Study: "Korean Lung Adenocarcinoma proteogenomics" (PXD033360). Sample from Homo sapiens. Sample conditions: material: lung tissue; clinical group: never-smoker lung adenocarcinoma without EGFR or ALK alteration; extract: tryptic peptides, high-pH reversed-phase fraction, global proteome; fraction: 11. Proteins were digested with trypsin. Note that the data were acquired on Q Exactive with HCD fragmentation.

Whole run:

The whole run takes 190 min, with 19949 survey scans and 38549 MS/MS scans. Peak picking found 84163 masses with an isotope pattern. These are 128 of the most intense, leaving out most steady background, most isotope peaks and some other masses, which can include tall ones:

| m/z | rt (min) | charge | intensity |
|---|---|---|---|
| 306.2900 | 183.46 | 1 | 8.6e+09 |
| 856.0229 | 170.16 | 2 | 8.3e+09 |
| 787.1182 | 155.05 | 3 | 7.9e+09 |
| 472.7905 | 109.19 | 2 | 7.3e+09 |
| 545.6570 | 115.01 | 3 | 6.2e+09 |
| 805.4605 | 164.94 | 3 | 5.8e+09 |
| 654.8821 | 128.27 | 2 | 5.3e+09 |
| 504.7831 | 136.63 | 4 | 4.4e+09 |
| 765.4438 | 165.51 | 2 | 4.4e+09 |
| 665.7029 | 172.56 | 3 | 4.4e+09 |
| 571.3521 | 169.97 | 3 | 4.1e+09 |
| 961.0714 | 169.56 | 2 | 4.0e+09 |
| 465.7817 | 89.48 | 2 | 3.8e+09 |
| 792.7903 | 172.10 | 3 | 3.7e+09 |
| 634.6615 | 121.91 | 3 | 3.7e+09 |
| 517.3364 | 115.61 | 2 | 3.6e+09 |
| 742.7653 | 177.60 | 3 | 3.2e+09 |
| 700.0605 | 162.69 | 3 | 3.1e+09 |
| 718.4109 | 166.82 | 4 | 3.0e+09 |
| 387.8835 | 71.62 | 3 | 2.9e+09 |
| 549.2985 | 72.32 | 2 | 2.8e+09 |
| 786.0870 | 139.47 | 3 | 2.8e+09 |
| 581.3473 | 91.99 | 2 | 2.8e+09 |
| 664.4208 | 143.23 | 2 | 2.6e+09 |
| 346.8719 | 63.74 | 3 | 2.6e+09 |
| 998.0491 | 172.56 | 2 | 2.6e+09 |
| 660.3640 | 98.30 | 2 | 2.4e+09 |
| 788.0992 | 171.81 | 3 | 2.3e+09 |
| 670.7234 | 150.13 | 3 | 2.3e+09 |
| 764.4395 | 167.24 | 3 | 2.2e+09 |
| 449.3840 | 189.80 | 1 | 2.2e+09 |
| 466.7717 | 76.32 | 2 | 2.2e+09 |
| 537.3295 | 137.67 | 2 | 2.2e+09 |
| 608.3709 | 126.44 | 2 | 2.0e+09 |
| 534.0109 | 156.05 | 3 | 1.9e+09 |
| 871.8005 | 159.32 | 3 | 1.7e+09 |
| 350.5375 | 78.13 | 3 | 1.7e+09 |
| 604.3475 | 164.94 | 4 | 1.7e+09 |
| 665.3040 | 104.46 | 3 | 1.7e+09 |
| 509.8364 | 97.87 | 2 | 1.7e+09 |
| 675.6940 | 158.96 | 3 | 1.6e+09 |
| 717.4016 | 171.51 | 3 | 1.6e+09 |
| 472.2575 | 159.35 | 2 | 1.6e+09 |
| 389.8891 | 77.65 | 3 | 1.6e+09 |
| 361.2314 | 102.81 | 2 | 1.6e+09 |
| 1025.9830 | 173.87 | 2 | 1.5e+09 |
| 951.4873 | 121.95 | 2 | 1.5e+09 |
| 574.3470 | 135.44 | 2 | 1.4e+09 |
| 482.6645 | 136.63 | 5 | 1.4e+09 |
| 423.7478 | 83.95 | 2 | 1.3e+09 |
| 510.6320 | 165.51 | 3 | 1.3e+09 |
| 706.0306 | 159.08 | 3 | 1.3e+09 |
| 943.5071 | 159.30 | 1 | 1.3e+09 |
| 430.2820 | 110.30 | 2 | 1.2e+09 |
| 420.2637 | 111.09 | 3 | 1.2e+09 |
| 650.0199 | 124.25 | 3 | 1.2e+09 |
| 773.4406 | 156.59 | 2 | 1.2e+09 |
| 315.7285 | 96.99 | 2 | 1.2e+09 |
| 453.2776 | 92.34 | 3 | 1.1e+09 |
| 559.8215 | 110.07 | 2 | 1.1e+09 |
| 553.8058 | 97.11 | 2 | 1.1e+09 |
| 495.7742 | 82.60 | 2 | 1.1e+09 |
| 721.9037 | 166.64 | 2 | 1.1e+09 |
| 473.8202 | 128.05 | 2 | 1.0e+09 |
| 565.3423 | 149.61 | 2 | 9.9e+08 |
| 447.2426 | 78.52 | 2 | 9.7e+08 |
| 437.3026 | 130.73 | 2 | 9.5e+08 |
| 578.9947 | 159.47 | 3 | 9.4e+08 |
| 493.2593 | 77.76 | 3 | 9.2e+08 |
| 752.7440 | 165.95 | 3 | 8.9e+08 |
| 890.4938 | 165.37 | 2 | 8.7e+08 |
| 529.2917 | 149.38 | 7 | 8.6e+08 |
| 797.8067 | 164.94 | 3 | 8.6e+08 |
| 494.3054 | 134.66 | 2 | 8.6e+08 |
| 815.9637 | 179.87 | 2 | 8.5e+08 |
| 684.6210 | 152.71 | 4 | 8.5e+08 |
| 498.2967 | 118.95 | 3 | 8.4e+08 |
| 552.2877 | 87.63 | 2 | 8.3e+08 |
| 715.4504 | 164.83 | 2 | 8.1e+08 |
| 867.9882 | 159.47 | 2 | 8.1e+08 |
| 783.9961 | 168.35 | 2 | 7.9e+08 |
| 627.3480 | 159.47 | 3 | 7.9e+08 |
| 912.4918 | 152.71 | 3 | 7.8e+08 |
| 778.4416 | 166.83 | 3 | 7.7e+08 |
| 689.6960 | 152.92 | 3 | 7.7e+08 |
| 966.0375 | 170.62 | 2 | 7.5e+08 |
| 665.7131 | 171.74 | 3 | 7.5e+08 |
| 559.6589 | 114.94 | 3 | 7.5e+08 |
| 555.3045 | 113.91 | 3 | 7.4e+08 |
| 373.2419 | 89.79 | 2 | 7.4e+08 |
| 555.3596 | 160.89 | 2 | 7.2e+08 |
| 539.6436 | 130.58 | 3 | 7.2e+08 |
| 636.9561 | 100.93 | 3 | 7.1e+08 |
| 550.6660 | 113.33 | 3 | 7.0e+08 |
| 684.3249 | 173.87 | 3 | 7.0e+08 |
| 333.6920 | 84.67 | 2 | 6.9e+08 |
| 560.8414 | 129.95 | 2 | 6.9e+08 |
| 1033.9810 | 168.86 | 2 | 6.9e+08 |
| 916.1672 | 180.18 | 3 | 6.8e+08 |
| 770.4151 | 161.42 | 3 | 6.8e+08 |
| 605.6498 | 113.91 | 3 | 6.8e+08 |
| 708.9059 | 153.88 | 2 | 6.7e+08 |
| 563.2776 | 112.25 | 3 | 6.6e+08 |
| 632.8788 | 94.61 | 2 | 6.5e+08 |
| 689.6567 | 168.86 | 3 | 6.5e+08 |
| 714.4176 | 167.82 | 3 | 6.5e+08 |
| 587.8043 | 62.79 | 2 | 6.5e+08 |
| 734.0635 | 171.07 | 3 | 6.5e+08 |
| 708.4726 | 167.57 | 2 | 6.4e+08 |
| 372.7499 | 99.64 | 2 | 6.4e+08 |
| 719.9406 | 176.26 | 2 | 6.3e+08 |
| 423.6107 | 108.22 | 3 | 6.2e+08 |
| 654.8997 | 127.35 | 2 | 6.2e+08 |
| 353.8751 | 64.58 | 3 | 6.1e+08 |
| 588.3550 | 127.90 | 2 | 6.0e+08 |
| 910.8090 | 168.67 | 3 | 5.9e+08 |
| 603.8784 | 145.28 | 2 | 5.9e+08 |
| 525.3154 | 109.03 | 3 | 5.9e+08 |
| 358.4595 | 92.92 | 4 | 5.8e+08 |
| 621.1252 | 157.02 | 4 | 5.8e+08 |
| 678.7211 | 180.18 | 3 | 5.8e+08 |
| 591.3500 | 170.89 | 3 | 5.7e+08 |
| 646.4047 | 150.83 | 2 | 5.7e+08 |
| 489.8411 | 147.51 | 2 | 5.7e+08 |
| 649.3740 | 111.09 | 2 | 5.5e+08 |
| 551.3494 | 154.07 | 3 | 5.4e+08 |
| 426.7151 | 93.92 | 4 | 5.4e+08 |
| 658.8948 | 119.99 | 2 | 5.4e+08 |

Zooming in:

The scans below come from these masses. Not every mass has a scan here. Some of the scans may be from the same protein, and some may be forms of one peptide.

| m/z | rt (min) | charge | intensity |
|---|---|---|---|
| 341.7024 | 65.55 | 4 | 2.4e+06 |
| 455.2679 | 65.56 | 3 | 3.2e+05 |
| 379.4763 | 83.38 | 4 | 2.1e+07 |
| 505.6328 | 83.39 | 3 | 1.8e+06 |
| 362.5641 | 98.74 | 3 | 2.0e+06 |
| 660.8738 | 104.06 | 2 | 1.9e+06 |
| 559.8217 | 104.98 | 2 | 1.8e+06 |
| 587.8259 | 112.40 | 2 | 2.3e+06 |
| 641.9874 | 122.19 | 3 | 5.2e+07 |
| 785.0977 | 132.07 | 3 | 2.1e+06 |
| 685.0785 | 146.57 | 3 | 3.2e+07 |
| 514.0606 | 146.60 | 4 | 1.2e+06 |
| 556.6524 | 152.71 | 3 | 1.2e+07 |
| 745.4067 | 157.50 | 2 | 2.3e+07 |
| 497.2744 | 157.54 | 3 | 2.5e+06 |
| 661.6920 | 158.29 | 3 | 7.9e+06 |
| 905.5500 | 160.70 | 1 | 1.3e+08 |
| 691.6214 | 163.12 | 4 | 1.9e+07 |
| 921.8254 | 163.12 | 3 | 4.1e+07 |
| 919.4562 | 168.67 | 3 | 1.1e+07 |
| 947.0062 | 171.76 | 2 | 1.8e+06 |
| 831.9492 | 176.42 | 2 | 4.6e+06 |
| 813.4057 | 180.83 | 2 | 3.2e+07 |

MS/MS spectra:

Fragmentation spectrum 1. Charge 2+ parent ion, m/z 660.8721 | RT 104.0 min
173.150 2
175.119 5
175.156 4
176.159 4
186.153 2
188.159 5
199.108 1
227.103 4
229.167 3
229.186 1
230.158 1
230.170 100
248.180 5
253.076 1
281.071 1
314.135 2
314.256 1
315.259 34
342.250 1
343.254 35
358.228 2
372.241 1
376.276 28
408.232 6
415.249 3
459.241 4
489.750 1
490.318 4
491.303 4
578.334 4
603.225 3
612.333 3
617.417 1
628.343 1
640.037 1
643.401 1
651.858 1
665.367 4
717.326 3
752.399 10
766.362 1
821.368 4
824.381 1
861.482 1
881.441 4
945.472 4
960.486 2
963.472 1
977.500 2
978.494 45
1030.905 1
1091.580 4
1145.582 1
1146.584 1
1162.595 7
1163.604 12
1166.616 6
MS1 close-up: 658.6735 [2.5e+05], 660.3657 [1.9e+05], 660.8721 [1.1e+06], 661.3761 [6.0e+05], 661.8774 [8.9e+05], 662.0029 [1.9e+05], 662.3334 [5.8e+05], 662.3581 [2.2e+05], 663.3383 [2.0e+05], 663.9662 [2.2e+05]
ID: (+229.16)-IPESSSDK(+229.16)
Confidence in the match: very high, 99%
From: Calmin (CLMN, Q96JQ2)
Ion assignments: 376.276 -> y1; 491.303 -> y2; 578.334 -> y3; 665.367 -> y4; 752.399 -> y5; 881.441 -> y6; 978.494 -> y7; 489.750 -> y7^2; 343.254 -> b1; 945.472 -> b7; 960.486 -> y7-18; 315.259 -> a1; 199.108 -> PE-28 internal; 227.103 -> PE internal; 314.135 -> PES internal; 603.225 -> PESSSD internal; 230.170 -> whole tag

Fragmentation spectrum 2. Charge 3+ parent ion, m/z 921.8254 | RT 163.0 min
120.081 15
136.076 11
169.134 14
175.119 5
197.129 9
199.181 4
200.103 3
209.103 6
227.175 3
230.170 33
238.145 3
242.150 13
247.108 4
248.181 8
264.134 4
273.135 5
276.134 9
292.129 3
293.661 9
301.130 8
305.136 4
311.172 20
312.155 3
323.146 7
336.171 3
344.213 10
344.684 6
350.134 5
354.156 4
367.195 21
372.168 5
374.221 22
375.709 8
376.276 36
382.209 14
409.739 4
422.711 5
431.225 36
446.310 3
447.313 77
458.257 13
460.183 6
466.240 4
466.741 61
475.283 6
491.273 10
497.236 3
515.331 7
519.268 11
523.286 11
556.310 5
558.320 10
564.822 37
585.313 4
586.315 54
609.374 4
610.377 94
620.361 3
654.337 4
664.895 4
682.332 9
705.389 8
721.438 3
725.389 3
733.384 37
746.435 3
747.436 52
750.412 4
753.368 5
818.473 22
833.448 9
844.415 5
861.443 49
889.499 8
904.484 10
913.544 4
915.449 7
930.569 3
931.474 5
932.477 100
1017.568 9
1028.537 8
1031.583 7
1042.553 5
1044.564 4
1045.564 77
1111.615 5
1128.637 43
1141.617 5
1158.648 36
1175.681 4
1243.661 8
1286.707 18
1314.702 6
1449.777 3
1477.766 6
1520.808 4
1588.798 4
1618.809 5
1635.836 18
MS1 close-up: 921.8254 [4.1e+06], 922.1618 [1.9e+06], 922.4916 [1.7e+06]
ID: (+229.16)-NNQFQALLQYADPVNAHYAK(+229.16)
Confidence in the match: very high, 99%
From: Polypyrimidine tract-binding protein 3 (PTBP3, O95758)
Ion assignments: 376.276 -> y1; 447.313 -> y2; 610.377 -> y3; 747.436 -> y4; 374.221 -> y4^2; 818.473 -> y5; 409.739 -> y5^2; 1031.583 -> y7; 1128.637 -> y8; 564.822 -> y8^2; 1243.661 -> y9; 1314.702 -> y10; 1477.766 -> y11; 344.213 -> b1; 458.257 -> b2; 586.315 -> b3; 733.384 -> b4; 861.443 -> b5; 932.477 -> b6; 1045.564 -> b7; 1158.648 -> b8; 1286.707 -> b9; 1449.777 -> b10; 1520.808 -> b11; 1635.836 -> b12; 1111.615 -> y8-17; 556.310 -> y8-17^2; 1588.798 -> y12-17; 844.415 -> b5-17; 915.449 -> b6-17; 1028.537 -> b7-17; 1141.617 -> b8-17; 1618.809 -> b12-17; 558.320 -> a3; 705.389 -> a4; 833.448 -> a5; 904.484 -> a6; 1017.568 -> a7; 169.134 -> PV-28 internal; 197.129 -> PV internal; 199.181 -> LL-28 internal; 200.103 -> QA internal; 209.103 -> AH internal; 227.175 -> LL internal; 242.150 -> LQ internal; 264.134 -> QY-28 internal; 273.135 -> HY-28 internal; 276.134 -> QF internal; 292.129 -> QY internal; 301.130 -> HY internal; 311.172 -> PVN internal; 312.155 -> DPV internal; 323.146 -> NAH internal; 350.134 -> YAD internal; 372.168 -> AHY internal; 382.209 -> PVNA internal; 519.268 -> PVNAH internal; 682.332 -> PVNAHY internal; 120.081 -> imm(F); 136.076 -> imm(Y); 230.170 -> whole tag

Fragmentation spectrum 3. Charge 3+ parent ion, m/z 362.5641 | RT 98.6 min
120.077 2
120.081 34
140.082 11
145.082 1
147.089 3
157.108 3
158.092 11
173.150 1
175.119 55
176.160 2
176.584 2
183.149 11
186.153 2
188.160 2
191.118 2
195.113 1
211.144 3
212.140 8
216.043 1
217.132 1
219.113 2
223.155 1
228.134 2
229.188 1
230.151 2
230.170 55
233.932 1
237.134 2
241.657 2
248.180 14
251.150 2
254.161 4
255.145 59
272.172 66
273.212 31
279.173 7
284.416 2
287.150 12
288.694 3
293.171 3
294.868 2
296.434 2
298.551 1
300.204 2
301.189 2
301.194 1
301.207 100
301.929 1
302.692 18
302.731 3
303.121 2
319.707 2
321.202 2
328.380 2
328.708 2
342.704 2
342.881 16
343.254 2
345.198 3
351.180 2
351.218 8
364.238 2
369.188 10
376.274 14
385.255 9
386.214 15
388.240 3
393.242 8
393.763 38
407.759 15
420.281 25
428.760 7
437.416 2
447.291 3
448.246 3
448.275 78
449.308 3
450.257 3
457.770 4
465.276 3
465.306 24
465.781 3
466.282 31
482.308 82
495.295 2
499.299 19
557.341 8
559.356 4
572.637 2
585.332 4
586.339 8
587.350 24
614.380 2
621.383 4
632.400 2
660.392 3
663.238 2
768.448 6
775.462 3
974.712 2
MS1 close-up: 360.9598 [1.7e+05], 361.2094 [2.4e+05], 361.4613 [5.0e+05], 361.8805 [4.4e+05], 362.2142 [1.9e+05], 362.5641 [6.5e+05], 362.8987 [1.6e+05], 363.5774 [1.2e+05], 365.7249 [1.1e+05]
ID: (+229.16)-AFRPLPR
Confidence in the match: very high, 99%
From: Glycodelin (PAEP, P09466)
Ion assignments: 175.119 -> y1; 272.172 -> y2; 385.255 -> y3; 482.308 -> y4; 241.657 -> y4^2; 319.707 -> y5^2; 393.242 -> y6^2; 301.207 -> b1; 448.275 -> b2; 302.692 -> b3^2; 351.218 -> b4^2; 407.759 -> b5^2; 157.108 -> y1-18; 158.092 -> y1-17; 254.161 -> y2-18; 255.145 -> y2-17; 621.383 -> y5-17; 768.448 -> y6-17; 587.350 -> b3-17; 342.704 -> b4-17^2; 273.212 -> a1; 420.281 -> a2; 183.149 -> PL-28 internal; 211.144 -> PL internal; 120.081 -> imm(F); 230.170 -> whole tag

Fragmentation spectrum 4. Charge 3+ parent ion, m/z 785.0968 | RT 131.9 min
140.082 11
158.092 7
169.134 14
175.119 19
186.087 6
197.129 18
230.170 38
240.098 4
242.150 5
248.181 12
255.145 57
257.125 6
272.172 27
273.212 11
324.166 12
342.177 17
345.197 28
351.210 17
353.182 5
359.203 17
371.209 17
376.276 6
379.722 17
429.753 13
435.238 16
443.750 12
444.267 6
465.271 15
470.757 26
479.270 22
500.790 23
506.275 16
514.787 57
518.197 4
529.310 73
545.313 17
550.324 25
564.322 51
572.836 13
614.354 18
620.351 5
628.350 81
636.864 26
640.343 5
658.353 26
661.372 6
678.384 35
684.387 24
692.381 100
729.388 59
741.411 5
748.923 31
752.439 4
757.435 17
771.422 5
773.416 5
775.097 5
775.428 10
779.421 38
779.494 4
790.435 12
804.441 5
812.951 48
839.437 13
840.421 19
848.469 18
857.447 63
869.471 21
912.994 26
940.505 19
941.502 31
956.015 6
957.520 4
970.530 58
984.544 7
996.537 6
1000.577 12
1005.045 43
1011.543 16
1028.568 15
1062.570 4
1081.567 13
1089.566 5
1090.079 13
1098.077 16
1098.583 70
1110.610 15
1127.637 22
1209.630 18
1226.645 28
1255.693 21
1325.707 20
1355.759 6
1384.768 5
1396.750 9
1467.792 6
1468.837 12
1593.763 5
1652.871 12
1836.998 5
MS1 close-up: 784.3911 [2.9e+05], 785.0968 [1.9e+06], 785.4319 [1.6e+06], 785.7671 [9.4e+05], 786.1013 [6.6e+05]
ID: (+229.16)-DVTRGQAAVQQLQAEGLSPR
Confidence in the match: very high, 99%
From: Carbonyl reductase [NADPH] 1 (CBR1, P16152)
Ion assignments: 175.119 -> y1; 272.172 -> y2; 359.203 -> y3; 529.310 -> y5; 658.353 -> y6; 729.388 -> y7; 857.447 -> y8; 970.530 -> y9; 1098.583 -> y10; 1226.645 -> y11; 1325.707 -> y12; 1396.750 -> y13; 1467.792 -> y14; 1652.871 -> y16; 1005.045 -> y19^2; 345.197 -> b1; 444.267 -> b2; 545.313 -> b3; 351.210 -> b4^2; 379.722 -> b5^2; 443.750 -> b6^2; 479.270 -> b7^2; 1028.568 -> b8; 514.787 -> b8^2; 1127.637 -> b9; 564.322 -> b9^2; 1255.693 -> b10; 628.350 -> b10^2; 692.381 -> b11^2; 748.923 -> b12^2; 812.951 -> b13^2; 848.469 -> b14^2; 912.994 -> b15^2; 941.502 -> b16^2; 1090.079 -> b19^2; 158.092 -> y1-17; 255.145 -> y2-17; 342.177 -> y3-17; 640.343 -> y6-18; 839.437 -> y8-18; 840.421 -> y8-17; 1081.567 -> y10-17; 1209.630 -> y11-17; 996.537 -> y19-17^2; 684.387 -> b4-17; 741.411 -> b5-17; 371.209 -> b5-17^2; 869.471 -> b6-17; 435.238 -> b6-17^2; 940.505 -> b7-17; 470.757 -> b7-17^2; 1011.543 -> b8-17; 506.275 -> b8-17^2; 1110.610 -> b9-17; 804.441 -> b13-17^2; 1000.577 -> a8; 779.421 -> precursor-17^3; 186.087 -> GQ internal; 242.150 -> QL internal; 257.125 -> QQ internal; 230.170 -> whole tag

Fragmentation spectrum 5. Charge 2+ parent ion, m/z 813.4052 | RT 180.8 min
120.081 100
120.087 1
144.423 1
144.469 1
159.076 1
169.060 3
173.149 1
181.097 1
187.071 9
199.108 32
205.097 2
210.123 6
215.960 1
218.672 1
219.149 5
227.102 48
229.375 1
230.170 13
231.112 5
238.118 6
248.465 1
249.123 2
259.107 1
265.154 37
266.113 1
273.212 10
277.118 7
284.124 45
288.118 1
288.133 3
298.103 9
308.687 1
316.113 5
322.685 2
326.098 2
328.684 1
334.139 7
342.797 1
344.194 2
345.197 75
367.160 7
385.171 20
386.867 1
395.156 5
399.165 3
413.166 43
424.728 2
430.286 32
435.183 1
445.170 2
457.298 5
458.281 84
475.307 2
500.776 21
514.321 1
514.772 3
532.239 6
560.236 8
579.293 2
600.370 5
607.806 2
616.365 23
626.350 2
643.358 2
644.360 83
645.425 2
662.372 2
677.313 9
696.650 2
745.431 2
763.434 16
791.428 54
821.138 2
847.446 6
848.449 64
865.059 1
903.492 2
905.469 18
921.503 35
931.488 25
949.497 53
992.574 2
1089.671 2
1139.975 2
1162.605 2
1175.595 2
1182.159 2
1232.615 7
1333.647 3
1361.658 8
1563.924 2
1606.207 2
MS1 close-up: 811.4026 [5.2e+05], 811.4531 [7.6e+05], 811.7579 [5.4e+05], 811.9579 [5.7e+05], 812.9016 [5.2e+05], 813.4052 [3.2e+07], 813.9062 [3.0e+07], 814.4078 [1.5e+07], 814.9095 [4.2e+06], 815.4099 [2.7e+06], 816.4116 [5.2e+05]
ID: (+229.16)-DIWFGTPEGEFV
Confidence in the match: very high, 99%
From: Malate dehydrogenase, cytoplasmic (MDH1, P40925)
Ion assignments: 265.154 -> y2; 677.313 -> y6; 345.197 -> b1; 458.281 -> b2; 644.360 -> b3; 791.428 -> b4; 848.449 -> b5; 949.497 -> b6; 1175.595 -> b8; 1232.615 -> b9; 1361.658 -> b10; 626.350 -> b3-18; 931.488 -> b6-18; 430.286 -> a2; 616.365 -> a3; 763.434 -> a4; 921.503 -> a6; 159.076 -> GT internal; 169.060 -> EG-18 internal; 181.097 -> TP-18 internal; 187.071 -> EG internal; 199.108 -> TP internal; 205.097 -> FG internal; 227.102 -> PE internal; 249.123 -> EF-28 internal; 259.107 -> EF-18 internal; 266.113 -> PEG-18 internal; 277.118 -> EF internal; 284.124 -> PEG internal; 298.103 -> EGE-18 internal; 316.113 -> EGE internal; 334.139 -> GEF internal; 385.171 -> GTPE internal; 413.166 -> PEGE internal; 560.236 -> PEGEF internal; 120.081 -> imm(F); 230.170 -> whole tag

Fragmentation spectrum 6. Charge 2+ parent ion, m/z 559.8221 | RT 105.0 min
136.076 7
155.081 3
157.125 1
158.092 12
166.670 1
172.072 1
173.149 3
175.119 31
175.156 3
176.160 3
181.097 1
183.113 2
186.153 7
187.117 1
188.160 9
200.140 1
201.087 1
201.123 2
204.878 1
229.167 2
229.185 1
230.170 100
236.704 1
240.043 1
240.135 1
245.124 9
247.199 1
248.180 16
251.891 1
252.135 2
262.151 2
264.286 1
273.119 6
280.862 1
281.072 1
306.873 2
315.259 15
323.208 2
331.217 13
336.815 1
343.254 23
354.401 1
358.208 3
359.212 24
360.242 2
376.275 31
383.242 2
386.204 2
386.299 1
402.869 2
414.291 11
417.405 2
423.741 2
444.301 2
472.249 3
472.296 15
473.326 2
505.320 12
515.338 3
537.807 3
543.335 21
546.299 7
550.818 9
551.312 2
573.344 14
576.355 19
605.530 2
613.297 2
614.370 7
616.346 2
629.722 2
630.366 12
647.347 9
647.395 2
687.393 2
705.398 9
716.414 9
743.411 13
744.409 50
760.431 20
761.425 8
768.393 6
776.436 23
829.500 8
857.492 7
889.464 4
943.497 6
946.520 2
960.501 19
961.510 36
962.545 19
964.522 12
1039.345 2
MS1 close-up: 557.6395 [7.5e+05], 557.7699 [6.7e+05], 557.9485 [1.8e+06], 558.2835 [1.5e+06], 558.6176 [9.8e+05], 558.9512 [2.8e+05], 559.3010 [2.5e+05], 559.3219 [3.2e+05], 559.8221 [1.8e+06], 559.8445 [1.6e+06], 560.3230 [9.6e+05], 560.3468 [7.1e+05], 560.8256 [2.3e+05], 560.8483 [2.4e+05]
ID: (+229.16)-ELTGNLSR
Confidence in the match: very high, 99%
From: Calmin (CLMN, Q96JQ2)
Ion assignments: 175.119 -> y1; 262.151 -> y2; 546.299 -> y5; 647.347 -> y6; 760.431 -> y7; 359.212 -> b1; 472.296 -> b2; 573.344 -> b3; 630.366 -> b4; 744.409 -> b5; 857.492 -> b6; 158.092 -> y1-17; 245.124 -> y2-17; 358.208 -> y3-17; 472.249 -> y4-17; 743.411 -> y7-17; 331.217 -> a1; 444.301 -> a2; 716.414 -> a5; 829.500 -> a6; 550.818 -> precursor-18^2; 551.312 -> precursor-17^2; 273.119 -> TGN internal; 386.204 -> LTGN internal; 230.170 -> whole tag

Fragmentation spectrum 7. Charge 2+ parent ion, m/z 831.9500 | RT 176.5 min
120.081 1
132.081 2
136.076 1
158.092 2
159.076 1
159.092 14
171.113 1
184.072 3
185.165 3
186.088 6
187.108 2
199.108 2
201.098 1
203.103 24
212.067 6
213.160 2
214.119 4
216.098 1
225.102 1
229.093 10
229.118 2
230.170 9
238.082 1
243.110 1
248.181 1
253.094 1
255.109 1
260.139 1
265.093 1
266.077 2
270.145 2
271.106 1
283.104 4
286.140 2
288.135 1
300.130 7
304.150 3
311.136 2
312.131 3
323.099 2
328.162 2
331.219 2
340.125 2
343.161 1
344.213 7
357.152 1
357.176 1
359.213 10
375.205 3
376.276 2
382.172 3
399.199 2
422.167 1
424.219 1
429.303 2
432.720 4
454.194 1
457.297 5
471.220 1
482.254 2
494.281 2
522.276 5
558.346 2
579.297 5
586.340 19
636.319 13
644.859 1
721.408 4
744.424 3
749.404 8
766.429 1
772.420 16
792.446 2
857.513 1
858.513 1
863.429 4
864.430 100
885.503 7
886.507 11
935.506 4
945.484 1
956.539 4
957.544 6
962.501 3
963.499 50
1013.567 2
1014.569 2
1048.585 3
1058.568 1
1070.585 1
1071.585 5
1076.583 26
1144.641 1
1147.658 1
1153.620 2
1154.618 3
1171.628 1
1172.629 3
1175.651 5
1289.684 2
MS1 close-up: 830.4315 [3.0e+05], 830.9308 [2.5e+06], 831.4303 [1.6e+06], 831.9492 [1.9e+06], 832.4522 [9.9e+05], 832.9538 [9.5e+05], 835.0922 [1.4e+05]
ID: (+229.16)-EYGGLDVLVNNAGI
Confidence in the match: very high, 99%
From: Carbonyl reductase [NADPH] 1 (CBR1, P16152)
Ion assignments: 359.213 -> b1; 522.276 -> b2; 579.297 -> b3; 636.319 -> b4; 749.404 -> b5; 864.430 -> b6; 963.499 -> b7; 1076.583 -> b8; 1175.651 -> b9; 1289.684 -> b10; 171.113 -> y2-18; 357.176 -> y4-17; 471.220 -> y5-17; 945.484 -> b7-18; 1058.568 -> b8-18; 331.219 -> a1; 494.281 -> a2; 721.408 -> a5; 935.506 -> a7; 1048.585 -> a8; 1147.658 -> a9; 158.092 -> NA-28 internal; 185.165 -> VL-28 internal; 186.088 -> NA internal; 201.098 -> NN-28 internal; 213.160 -> VL internal; 214.119 -> VN internal; 229.093 -> NN internal; 229.118 -> LD internal; 243.110 -> NAG internal; 286.140 -> GLD internal; 300.130 -> NNA internal; 328.162 -> VNN internal; 343.161 -> GGLD internal; 357.152 -> NNAG internal; 399.199 -> VNNA internal; 136.076 -> imm(Y); 230.170 -> whole tag

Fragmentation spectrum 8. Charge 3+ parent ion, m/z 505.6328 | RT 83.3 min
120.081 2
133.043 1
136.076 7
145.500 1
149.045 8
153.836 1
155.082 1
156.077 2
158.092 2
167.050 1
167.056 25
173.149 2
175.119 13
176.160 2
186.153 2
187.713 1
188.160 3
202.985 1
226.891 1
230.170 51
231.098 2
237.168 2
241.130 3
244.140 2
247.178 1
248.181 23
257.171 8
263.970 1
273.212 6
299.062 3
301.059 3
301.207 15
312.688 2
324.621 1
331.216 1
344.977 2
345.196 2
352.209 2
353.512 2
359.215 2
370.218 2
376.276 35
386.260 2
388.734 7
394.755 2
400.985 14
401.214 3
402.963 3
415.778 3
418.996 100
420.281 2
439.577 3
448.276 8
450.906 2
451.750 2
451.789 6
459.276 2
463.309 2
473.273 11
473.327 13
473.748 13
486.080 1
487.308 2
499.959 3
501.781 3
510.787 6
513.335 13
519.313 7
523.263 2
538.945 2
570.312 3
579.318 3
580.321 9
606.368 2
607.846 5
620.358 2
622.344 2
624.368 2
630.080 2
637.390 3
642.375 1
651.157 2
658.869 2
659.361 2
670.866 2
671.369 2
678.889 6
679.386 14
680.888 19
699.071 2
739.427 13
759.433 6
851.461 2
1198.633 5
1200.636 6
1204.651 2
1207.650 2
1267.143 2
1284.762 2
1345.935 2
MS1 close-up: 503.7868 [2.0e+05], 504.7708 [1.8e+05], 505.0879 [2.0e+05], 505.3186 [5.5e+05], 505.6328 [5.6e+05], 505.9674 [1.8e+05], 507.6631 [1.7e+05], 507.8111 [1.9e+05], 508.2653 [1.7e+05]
ID: (+229.16)-AFATRPEHK(+229.16)
Confidence in the match: very high, 99%
From: Caspase-4 (CASP4, P49662)
Ion assignments: 376.276 -> y1; 513.335 -> y2; 257.171 -> y2^2; 642.375 -> y3; 739.427 -> y4; 370.218 -> y4^2; 607.846 -> y8^2; 301.207 -> b1; 448.276 -> b2; 519.313 -> b3; 620.358 -> b4; 388.734 -> b5^2; 501.781 -> b7^2; 570.312 -> b8^2; 624.368 -> y3-18; 312.688 -> y3-18^2; 759.433 -> b5-17; 273.212 -> a1; 420.281 -> a2; 499.959 -> precursor-17^3; 120.081 -> imm(F); 230.170 -> whole tag

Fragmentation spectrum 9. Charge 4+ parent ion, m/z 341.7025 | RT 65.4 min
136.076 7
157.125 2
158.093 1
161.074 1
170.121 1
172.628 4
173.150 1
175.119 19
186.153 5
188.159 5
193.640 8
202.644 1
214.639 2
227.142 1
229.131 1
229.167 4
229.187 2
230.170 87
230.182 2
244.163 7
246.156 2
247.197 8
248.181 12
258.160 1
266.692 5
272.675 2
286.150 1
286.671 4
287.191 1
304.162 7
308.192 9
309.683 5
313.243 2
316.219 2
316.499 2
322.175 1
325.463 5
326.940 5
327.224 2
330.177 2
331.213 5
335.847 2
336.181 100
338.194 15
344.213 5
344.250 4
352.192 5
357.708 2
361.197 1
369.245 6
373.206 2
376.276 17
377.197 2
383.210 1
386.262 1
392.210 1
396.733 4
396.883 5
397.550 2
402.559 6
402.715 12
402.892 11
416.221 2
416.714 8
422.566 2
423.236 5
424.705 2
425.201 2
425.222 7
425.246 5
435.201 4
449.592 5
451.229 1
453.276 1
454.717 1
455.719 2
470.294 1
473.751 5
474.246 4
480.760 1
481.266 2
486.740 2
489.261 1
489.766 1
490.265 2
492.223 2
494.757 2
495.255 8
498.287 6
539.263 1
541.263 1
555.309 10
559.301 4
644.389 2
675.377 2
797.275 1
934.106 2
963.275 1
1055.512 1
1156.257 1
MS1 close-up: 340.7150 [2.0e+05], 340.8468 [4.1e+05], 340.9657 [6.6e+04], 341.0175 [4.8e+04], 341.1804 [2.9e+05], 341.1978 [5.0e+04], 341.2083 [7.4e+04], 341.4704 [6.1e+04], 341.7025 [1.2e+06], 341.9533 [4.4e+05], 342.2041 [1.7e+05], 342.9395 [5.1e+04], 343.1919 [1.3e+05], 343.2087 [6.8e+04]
ID: (+229.16)-REGMERK(+229.16)
Confidence in the match: very high, 99%
From: Malate dehydrogenase, cytoplasmic (MDH1, P40925)
Ion assignments: 376.276 -> y1; 266.692 -> y2^2; 331.213 -> y3^2; 396.733 -> y4^2; 425.246 -> y5^2; 489.766 -> y6^2; 193.640 -> b1^2; 258.160 -> b2^2; 286.671 -> b3^2; 352.192 -> b4^2; 416.714 -> b5^2; 330.177 -> b6^3; 644.389 -> y3-17; 480.760 -> y6-18^2; 498.287 -> b2-17; 555.309 -> b3-17; 230.170 -> whole tag

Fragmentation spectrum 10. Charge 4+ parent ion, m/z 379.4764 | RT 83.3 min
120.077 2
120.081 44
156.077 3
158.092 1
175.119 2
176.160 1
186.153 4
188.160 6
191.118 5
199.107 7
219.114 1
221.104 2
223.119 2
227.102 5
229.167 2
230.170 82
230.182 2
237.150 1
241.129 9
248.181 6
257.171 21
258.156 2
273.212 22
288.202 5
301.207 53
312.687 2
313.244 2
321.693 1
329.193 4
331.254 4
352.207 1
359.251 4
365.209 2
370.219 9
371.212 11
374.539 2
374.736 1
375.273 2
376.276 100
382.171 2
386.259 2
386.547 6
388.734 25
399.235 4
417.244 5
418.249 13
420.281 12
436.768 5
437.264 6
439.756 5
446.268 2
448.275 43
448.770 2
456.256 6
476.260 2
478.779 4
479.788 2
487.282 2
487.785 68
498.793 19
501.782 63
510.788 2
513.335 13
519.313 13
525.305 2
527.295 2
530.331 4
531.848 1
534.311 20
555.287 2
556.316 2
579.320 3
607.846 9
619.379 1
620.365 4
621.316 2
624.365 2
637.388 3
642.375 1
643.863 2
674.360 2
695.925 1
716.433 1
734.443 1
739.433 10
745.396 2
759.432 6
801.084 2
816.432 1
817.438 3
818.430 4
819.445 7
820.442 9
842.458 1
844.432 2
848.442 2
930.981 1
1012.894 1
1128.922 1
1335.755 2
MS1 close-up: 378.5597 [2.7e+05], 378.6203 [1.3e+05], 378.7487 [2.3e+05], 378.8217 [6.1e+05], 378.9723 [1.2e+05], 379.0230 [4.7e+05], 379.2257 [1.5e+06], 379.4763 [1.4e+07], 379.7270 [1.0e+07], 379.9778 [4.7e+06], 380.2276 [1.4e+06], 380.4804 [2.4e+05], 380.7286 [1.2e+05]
Same neutral mass as scan 8, in a different charge state and at about the same time. Shared peaks include that scan's b7^2, y1, y2, y2^2, y3, y4, y4^2 and y8^2.
ID: (+229.16)-AFATRPEHK(+229.16)
Confidence in the match: very high, 99%
From: Caspase-4 (CASP4, P49662)
Ion assignments: 376.276 -> y1; 513.335 -> y2; 257.171 -> y2^2; 642.375 -> y3; 321.693 -> y3^2; 739.433 -> y4; 370.219 -> y4^2; 498.793 -> y6^2; 534.311 -> y7^2; 607.846 -> y8^2; 301.207 -> b1; 448.275 -> b2; 519.313 -> b3; 620.365 -> b4; 388.734 -> b5^2; 437.264 -> b6^2; 501.782 -> b7^2; 359.251 -> y1-17; 624.365 -> y3-18; 312.687 -> y3-18^2; 439.756 -> y5-17^2; 525.305 -> y7-18^2; 759.432 -> b5-17; 273.212 -> a1; 420.281 -> a2; 191.118 -> FA-28 internal; 199.107 -> PE-28 internal; 219.114 -> FA internal; 227.102 -> PE internal; 258.156 -> TR internal; 329.193 -> ATR internal; 476.260 -> FATR internal; 120.081 -> imm(F); 230.170 -> whole tag

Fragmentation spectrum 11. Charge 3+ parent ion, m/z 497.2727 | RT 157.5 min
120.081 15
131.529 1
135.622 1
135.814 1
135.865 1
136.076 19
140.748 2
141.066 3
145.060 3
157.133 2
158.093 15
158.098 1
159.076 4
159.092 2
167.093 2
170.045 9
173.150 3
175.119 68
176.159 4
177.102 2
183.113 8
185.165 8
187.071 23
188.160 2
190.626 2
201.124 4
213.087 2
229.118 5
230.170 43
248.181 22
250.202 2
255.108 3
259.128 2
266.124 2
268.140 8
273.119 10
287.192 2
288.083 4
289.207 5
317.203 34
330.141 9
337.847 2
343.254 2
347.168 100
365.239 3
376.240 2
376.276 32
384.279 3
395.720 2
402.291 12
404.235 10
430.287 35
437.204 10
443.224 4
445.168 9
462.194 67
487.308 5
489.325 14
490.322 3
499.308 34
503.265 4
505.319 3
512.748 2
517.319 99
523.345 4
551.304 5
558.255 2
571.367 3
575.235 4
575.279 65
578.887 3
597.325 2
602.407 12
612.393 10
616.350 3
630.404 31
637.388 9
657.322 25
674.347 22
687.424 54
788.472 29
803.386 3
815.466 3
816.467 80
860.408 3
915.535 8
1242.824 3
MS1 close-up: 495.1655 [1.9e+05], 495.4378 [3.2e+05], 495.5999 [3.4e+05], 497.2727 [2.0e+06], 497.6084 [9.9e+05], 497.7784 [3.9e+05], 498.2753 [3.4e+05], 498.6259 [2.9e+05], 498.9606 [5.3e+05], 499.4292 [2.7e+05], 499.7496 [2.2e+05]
ID: (+229.16)-SLSLGEVLDGDR
Confidence in the match: very high, 99%
From: Transmembrane 9 superfamily member 1 (TM9SF1, O15321)
Ion assignments: 175.119 -> y1; 347.168 -> y3; 462.194 -> y4; 575.279 -> y5; 674.347 -> y6; 803.386 -> y7; 860.408 -> y8; 317.203 -> b1; 430.287 -> b2; 517.319 -> b3; 630.404 -> b4; 687.424 -> b5; 816.467 -> b6; 915.535 -> b7; 158.093 -> y1-17; 273.119 -> y2-17; 330.141 -> y3-17; 445.168 -> y4-17; 558.255 -> y5-17; 657.322 -> y6-17; 499.308 -> b3-18; 612.393 -> b4-18; 289.207 -> a1; 402.291 -> a2; 489.325 -> a3; 602.407 -> a4; 788.472 -> a6; 159.076 -> GE-28 internal; 183.113 -> LS-18 internal; 187.071 -> GE internal; 201.124 -> LS internal; 229.118 -> EV internal; 288.083 -> DGD internal; 230.170 -> whole tag

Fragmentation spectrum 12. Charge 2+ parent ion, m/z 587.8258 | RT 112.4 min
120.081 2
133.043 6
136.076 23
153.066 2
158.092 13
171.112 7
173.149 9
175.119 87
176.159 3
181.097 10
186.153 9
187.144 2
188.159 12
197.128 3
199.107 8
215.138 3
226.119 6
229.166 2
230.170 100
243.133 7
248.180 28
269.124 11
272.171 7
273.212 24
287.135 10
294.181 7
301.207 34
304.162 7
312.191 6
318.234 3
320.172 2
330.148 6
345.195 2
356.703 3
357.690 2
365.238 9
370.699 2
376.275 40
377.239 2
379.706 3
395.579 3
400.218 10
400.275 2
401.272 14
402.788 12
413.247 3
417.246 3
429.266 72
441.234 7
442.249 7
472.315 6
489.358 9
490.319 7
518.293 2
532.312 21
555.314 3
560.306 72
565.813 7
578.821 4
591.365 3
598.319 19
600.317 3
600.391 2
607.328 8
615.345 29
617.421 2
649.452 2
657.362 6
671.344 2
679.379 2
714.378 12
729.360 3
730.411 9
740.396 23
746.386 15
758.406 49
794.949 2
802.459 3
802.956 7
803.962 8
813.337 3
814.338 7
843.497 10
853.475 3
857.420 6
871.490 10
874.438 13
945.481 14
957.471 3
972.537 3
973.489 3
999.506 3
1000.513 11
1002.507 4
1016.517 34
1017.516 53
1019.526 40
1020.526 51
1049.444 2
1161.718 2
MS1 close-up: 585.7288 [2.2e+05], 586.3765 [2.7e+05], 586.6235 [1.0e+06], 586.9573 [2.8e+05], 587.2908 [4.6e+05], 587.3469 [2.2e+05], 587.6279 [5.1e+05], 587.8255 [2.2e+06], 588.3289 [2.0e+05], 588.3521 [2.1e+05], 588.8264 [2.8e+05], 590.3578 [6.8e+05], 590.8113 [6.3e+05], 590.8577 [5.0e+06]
ID: (+229.16)-AQMPTIER
Confidence in the match: very high, 99%
From: Caspase-4 (CASP4, P49662) (or a close relative)
Ion assignments: 175.119 -> y1; 304.162 -> y2; 417.246 -> y3; 518.293 -> y4; 615.345 -> y5; 746.386 -> y6; 874.438 -> y7; 301.207 -> b1; 429.266 -> b2; 560.306 -> b3; 657.362 -> b4; 758.406 -> b5; 871.490 -> b6; 158.092 -> y1-17; 287.135 -> y2-17; 400.218 -> y3-17; 598.319 -> y5-17; 729.360 -> y6-17; 857.420 -> y7-17; 740.396 -> b5-18; 853.475 -> b6-18; 273.212 -> a1; 401.272 -> a2; 532.312 -> a3; 730.411 -> a5; 843.497 -> a6; 578.821 -> precursor-18^2; 171.112 -> PT-28 internal; 181.097 -> PT-18 internal; 187.144 -> TI-28 internal; 197.128 -> TI-18 internal; 199.107 -> PT internal; 215.138 -> TI internal; 243.133 -> IE internal; 294.181 -> PTI-18 internal; 312.191 -> PTI internal; 330.148 -> MPT internal; 441.234 -> PTIE internal; 230.170 -> whole tag

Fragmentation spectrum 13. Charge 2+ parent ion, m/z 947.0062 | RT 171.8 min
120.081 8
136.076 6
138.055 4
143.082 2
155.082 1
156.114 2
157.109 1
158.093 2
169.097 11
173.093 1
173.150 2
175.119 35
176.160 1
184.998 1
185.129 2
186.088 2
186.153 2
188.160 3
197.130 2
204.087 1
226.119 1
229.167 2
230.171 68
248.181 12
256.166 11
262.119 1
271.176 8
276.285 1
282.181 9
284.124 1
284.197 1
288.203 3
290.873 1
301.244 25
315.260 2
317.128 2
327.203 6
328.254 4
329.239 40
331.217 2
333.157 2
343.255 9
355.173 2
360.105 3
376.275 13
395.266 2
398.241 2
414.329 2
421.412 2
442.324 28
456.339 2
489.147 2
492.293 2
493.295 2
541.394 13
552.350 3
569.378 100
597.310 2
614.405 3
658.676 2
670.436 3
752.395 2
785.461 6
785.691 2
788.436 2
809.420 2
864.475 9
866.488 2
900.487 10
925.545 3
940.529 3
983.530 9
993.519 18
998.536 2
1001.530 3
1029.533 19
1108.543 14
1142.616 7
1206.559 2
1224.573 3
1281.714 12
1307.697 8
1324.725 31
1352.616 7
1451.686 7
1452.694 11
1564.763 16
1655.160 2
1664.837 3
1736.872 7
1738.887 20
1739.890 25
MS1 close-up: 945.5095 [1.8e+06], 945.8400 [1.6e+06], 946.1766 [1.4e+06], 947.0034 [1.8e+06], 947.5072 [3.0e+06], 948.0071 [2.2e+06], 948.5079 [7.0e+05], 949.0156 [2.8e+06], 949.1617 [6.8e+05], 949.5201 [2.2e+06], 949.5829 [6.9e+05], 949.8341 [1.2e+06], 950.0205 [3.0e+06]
ID: (+229.16)-VLVEDDEIMQGFIR
Confidence in the match: very high, 99%
From: Glycodelin (PAEP, P09466)
Ion assignments: 175.119 -> y1; 288.203 -> y2; 492.293 -> y4; 864.475 -> y7; 993.519 -> y8; 1108.543 -> y9; 1352.616 -> y11; 1451.686 -> y12; 1564.763 -> y13; 329.239 -> b1; 442.324 -> b2; 541.394 -> b3; 670.436 -> b4; 785.461 -> b5; 900.487 -> b6; 1029.533 -> b7; 1142.616 -> b8; 157.109 -> y1-18; 158.093 -> y1-17; 271.176 -> y2-17; 301.244 -> a1; 414.329 -> a2; 1001.530 -> a7; 317.128 -> MQG internal; 333.157 -> QGF internal; 360.105 -> EDD internal; 489.147 -> EDDE internal; 120.081 -> imm(F); 230.171 -> whole tag; 1452.694 -> y12 isotope

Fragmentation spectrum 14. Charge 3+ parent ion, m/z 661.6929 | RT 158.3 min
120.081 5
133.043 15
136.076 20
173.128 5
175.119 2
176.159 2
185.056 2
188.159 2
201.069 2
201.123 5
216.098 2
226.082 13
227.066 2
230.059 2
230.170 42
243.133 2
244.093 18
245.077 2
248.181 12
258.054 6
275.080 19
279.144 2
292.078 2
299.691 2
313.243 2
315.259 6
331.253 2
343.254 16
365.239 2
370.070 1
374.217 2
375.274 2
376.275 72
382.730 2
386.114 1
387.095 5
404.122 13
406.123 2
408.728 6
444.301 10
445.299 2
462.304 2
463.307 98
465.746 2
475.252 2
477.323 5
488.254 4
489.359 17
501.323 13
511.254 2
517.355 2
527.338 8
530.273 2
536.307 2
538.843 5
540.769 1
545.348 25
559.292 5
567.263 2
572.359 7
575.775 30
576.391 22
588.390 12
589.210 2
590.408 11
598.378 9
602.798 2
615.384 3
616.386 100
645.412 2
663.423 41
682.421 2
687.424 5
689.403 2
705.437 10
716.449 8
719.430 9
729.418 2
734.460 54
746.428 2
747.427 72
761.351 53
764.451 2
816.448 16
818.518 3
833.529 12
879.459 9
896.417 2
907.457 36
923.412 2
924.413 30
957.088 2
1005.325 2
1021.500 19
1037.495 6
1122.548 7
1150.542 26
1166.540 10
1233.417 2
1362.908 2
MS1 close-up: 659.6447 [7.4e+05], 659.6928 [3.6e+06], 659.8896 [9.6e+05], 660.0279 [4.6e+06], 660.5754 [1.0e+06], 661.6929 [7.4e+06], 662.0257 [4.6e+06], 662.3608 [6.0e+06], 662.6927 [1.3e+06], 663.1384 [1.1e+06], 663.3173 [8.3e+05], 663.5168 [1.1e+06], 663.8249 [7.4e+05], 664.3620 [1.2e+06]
ID: (+229.16)-LTTAMC(+57.02)NEVASLSK(+229.16)
Confidence in the match: very high, 99%
From: Protein NOXP20 (FAM114A1, Q8IWE2)
Ion assignments: 376.275 -> y1; 463.307 -> y2; 576.391 -> y3; 663.423 -> y4; 734.460 -> y5; 833.529 -> y6; 343.254 -> b1; 444.301 -> b2; 545.348 -> b3; 616.386 -> b4; 747.427 -> b5; 907.457 -> b6; 1021.500 -> b7; 1150.542 -> b8; 445.299 -> y2-18; 645.412 -> y4-18; 716.449 -> y5-18; 527.338 -> b3-18; 598.378 -> b4-18; 729.418 -> b5-18; 315.259 -> a1; 517.355 -> a3; 588.390 -> a4; 719.430 -> a5; 879.459 -> a6; 1122.548 -> a8; 173.128 -> SL-28 internal; 201.123 -> SL internal; 216.098 -> NE-28 internal; 226.082 -> NE-18 internal; 244.093 -> NE internal; 275.080 -> C(+57.02)N internal; 292.078 -> MC(+57.02) internal; 386.114 -> C(+57.02)NE-18 internal; 404.122 -> C(+57.02)NE internal; 406.123 -> MC(+57.02)N internal; 133.043 -> imm(C(cam)); 230.170 -> whole tag

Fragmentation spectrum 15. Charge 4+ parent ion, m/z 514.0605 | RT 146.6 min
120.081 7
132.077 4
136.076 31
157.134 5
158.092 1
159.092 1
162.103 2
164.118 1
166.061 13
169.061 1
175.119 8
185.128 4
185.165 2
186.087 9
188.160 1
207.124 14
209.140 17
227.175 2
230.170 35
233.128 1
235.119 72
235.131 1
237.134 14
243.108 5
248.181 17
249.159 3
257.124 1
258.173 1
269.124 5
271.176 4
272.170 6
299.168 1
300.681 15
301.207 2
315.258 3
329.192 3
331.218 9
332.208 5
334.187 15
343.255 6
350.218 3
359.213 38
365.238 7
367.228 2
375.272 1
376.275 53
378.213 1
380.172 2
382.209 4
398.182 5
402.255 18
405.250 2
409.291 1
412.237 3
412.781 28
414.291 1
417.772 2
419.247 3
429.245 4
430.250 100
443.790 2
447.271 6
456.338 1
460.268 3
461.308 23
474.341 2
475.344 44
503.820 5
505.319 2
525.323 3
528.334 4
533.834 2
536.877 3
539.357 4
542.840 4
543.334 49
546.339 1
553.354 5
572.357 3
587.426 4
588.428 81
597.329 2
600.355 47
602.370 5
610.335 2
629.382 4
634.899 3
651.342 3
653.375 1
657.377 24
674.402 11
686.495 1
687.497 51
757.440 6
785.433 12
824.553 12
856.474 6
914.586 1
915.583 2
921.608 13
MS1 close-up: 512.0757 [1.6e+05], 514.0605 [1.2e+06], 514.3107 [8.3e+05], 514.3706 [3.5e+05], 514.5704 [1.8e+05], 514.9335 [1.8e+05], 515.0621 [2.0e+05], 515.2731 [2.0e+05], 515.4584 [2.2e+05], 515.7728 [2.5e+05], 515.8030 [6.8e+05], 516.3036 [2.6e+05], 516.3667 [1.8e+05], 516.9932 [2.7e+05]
ID: (+229.16)-EALGGQALYPHVLVK(+229.16)
Confidence in the match: very high, 99%
From: Heterogeneous nuclear ribonucleoprotein U-like protein 1 (HNRNPUL1, Q9BUJ2)
Ion assignments: 376.275 -> y1; 475.344 -> y2; 588.428 -> y3; 687.497 -> y4; 824.553 -> y5; 412.781 -> y5^2; 921.608 -> y6; 461.308 -> y6^2; 542.840 -> y7^2; 634.899 -> y9^2; 359.213 -> b1; 430.250 -> b2; 543.334 -> b3; 600.355 -> b4; 657.377 -> b5; 785.433 -> b6; 856.474 -> b7; 412.237 -> b2-18; 525.323 -> b3-18; 331.218 -> a1; 402.255 -> a2; 572.357 -> a4; 629.382 -> a5; 757.440 -> a6; 157.134 -> AL-28 internal; 158.092 -> GQ-28 internal; 185.128 -> AL internal; 186.087 -> GQ internal; 207.124 -> PH-28 internal; 209.140 -> HV-28 internal; 235.119 -> PH internal; 237.134 -> HV internal; 243.108 -> GGQ internal; 257.124 -> GQA internal; 334.187 -> PHV internal; 350.218 -> HVL internal; 398.182 -> YPH internal; 447.271 -> PHVL internal; 546.339 -> PHVLV internal; 136.076 -> imm(Y); 230.170 -> whole tag

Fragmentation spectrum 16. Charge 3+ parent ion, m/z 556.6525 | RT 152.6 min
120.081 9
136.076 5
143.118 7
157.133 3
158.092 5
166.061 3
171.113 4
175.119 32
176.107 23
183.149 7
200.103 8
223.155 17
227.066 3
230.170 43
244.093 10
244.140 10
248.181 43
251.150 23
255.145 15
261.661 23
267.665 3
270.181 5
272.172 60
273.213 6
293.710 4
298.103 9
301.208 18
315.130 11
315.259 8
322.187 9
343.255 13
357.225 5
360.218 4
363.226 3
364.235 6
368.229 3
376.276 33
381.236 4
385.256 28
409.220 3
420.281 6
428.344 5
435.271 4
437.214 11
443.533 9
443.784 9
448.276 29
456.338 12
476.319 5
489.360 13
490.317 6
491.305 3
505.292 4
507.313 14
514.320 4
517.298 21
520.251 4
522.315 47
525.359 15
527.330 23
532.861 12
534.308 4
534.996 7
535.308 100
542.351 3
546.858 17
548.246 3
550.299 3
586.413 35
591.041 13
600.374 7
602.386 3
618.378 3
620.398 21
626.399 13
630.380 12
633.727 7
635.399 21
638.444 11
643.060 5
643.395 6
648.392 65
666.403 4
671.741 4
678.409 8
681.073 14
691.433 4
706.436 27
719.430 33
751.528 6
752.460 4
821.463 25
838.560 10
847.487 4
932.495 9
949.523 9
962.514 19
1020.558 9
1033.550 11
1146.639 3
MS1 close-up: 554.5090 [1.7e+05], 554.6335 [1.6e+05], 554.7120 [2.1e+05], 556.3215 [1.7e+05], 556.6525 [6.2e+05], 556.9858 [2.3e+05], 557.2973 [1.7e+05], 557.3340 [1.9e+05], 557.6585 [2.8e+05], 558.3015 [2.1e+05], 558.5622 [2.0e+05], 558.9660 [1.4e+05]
ID: (+229.16)-AFSIAQDALHIPR
Confidence in the match: very high, 99%
From: Calmin (CLMN, Q96JQ2)
Ion assignments: 175.119 -> y1; 272.172 -> y2; 385.256 -> y3; 522.315 -> y4; 261.661 -> y4^2; 635.399 -> y5; 706.436 -> y6; 821.463 -> y7; 949.523 -> y8; 1020.558 -> y9; 301.208 -> b1; 448.276 -> b2; 535.308 -> b3; 648.392 -> b4; 719.430 -> b5; 847.487 -> b6; 962.514 -> b7; 1033.550 -> b8; 1146.639 -> b9; 158.092 -> y1-17; 255.145 -> y2-17; 368.229 -> y3-17; 505.292 -> y4-17; 618.378 -> y5-17; 932.495 -> y8-17; 517.298 -> b3-18; 630.380 -> b4-18; 273.213 -> a1; 420.281 -> a2; 507.313 -> a3; 620.398 -> a4; 691.433 -> a5; 200.103 -> AQ internal; 223.155 -> LH-28 internal; 244.093 -> QD internal; 251.150 -> LH internal; 315.130 -> AQD internal; 322.187 -> ALH internal; 364.235 -> LHI internal; 435.271 -> ALHI internal; 437.214 -> DALH internal; 120.081 -> imm(F); 230.170 -> whole tag

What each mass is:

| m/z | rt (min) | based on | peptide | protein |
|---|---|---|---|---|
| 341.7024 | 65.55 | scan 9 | (+229.16)-REGMERK(+229.16) | MDH1 |
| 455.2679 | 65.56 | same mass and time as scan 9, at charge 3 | (+229.16)-REGMERK(+229.16) | MDH1 |
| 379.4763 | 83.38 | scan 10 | (+229.16)-AFATRPEHK(+229.16) | CASP4 |
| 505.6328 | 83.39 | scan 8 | (+229.16)-AFATRPEHK(+229.16) | CASP4 |
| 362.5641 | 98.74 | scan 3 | (+229.16)-AFRPLPR | PAEP |
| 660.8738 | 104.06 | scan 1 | (+229.16)-IPESSSDK(+229.16) | CLMN |
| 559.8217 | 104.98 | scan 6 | (+229.16)-ELTGNLSR | CLMN |
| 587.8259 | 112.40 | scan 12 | (+229.16)-AQMPTIER | CASP4 (or a close relative) |
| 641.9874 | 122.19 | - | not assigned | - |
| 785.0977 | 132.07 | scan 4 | (+229.16)-DVTRGQAAVQQLQAEGLSPR | CBR1 |
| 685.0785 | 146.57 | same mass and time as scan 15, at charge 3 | (+229.16)-EALGGQALYPHVLVK(+229.16) | HNRNPUL1 |
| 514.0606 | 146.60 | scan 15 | (+229.16)-EALGGQALYPHVLVK(+229.16) | HNRNPUL1 |
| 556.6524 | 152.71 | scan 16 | (+229.16)-AFSIAQDALHIPR | CLMN |
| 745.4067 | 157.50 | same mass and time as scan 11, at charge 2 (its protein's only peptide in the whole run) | (+229.16)-SLSLGEVLDGDR | TM9SF1 (rests on one peptide) |
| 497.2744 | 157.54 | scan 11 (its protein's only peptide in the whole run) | (+229.16)-SLSLGEVLDGDR | TM9SF1 (rests on one peptide) |
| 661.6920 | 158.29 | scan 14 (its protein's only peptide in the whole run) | (+229.16)-LTTAMC(+57.02)NEVASLSK(+229.16) | FAM114A1 (rests on one peptide) |
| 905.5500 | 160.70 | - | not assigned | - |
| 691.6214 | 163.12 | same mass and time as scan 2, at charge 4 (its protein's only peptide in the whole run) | (+229.16)-NNQFQALLQYADPVNAHYAK(+229.16) | PTBP3 (rests on one peptide) |
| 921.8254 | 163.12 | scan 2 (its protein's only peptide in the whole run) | (+229.16)-NNQFQALLQYADPVNAHYAK(+229.16) | PTBP3 (rests on one peptide) |
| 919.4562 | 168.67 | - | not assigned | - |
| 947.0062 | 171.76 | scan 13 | (+229.16)-VLVEDDEIMQGFIR | PAEP |
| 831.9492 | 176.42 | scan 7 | (+229.16)-EYGGLDVLVNNAGI | CBR1 |
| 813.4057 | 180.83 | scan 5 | (+229.16)-DIWFGTPEGEFV | MDH1 |

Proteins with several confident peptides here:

- Scans 1, 6 and 16: 3 peptides of Calmin (CLMN, Q96JQ2). These scans cover residues 142-149, 250-262 and 481-488 of its 1002 residues.
- Scans 3 and 13: 2 peptides of Glycodelin (PAEP, P09466). These scans cover residues 143-163 of its 180 residues.
- Scans 4 and 7: 2 peptides of Carbonyl reductase [NADPH] 1 (CBR1, P16152). These scans cover residues 39-58 and 80-93 of its 277 residues.
- Scans 5 and 9: 2 peptides of Malate dehydrogenase, cytoplasmic (MDH1, P40925). These scans cover residues 93-99 and 256-267 of its 334 residues.
- Scans 8, 10 and 12: 2 peptides of Caspase-4 (CASP4, P49662). These scans cover residues 190-198 and 357-364 of its 377 residues. 1 of the peptides could also come from a close relative.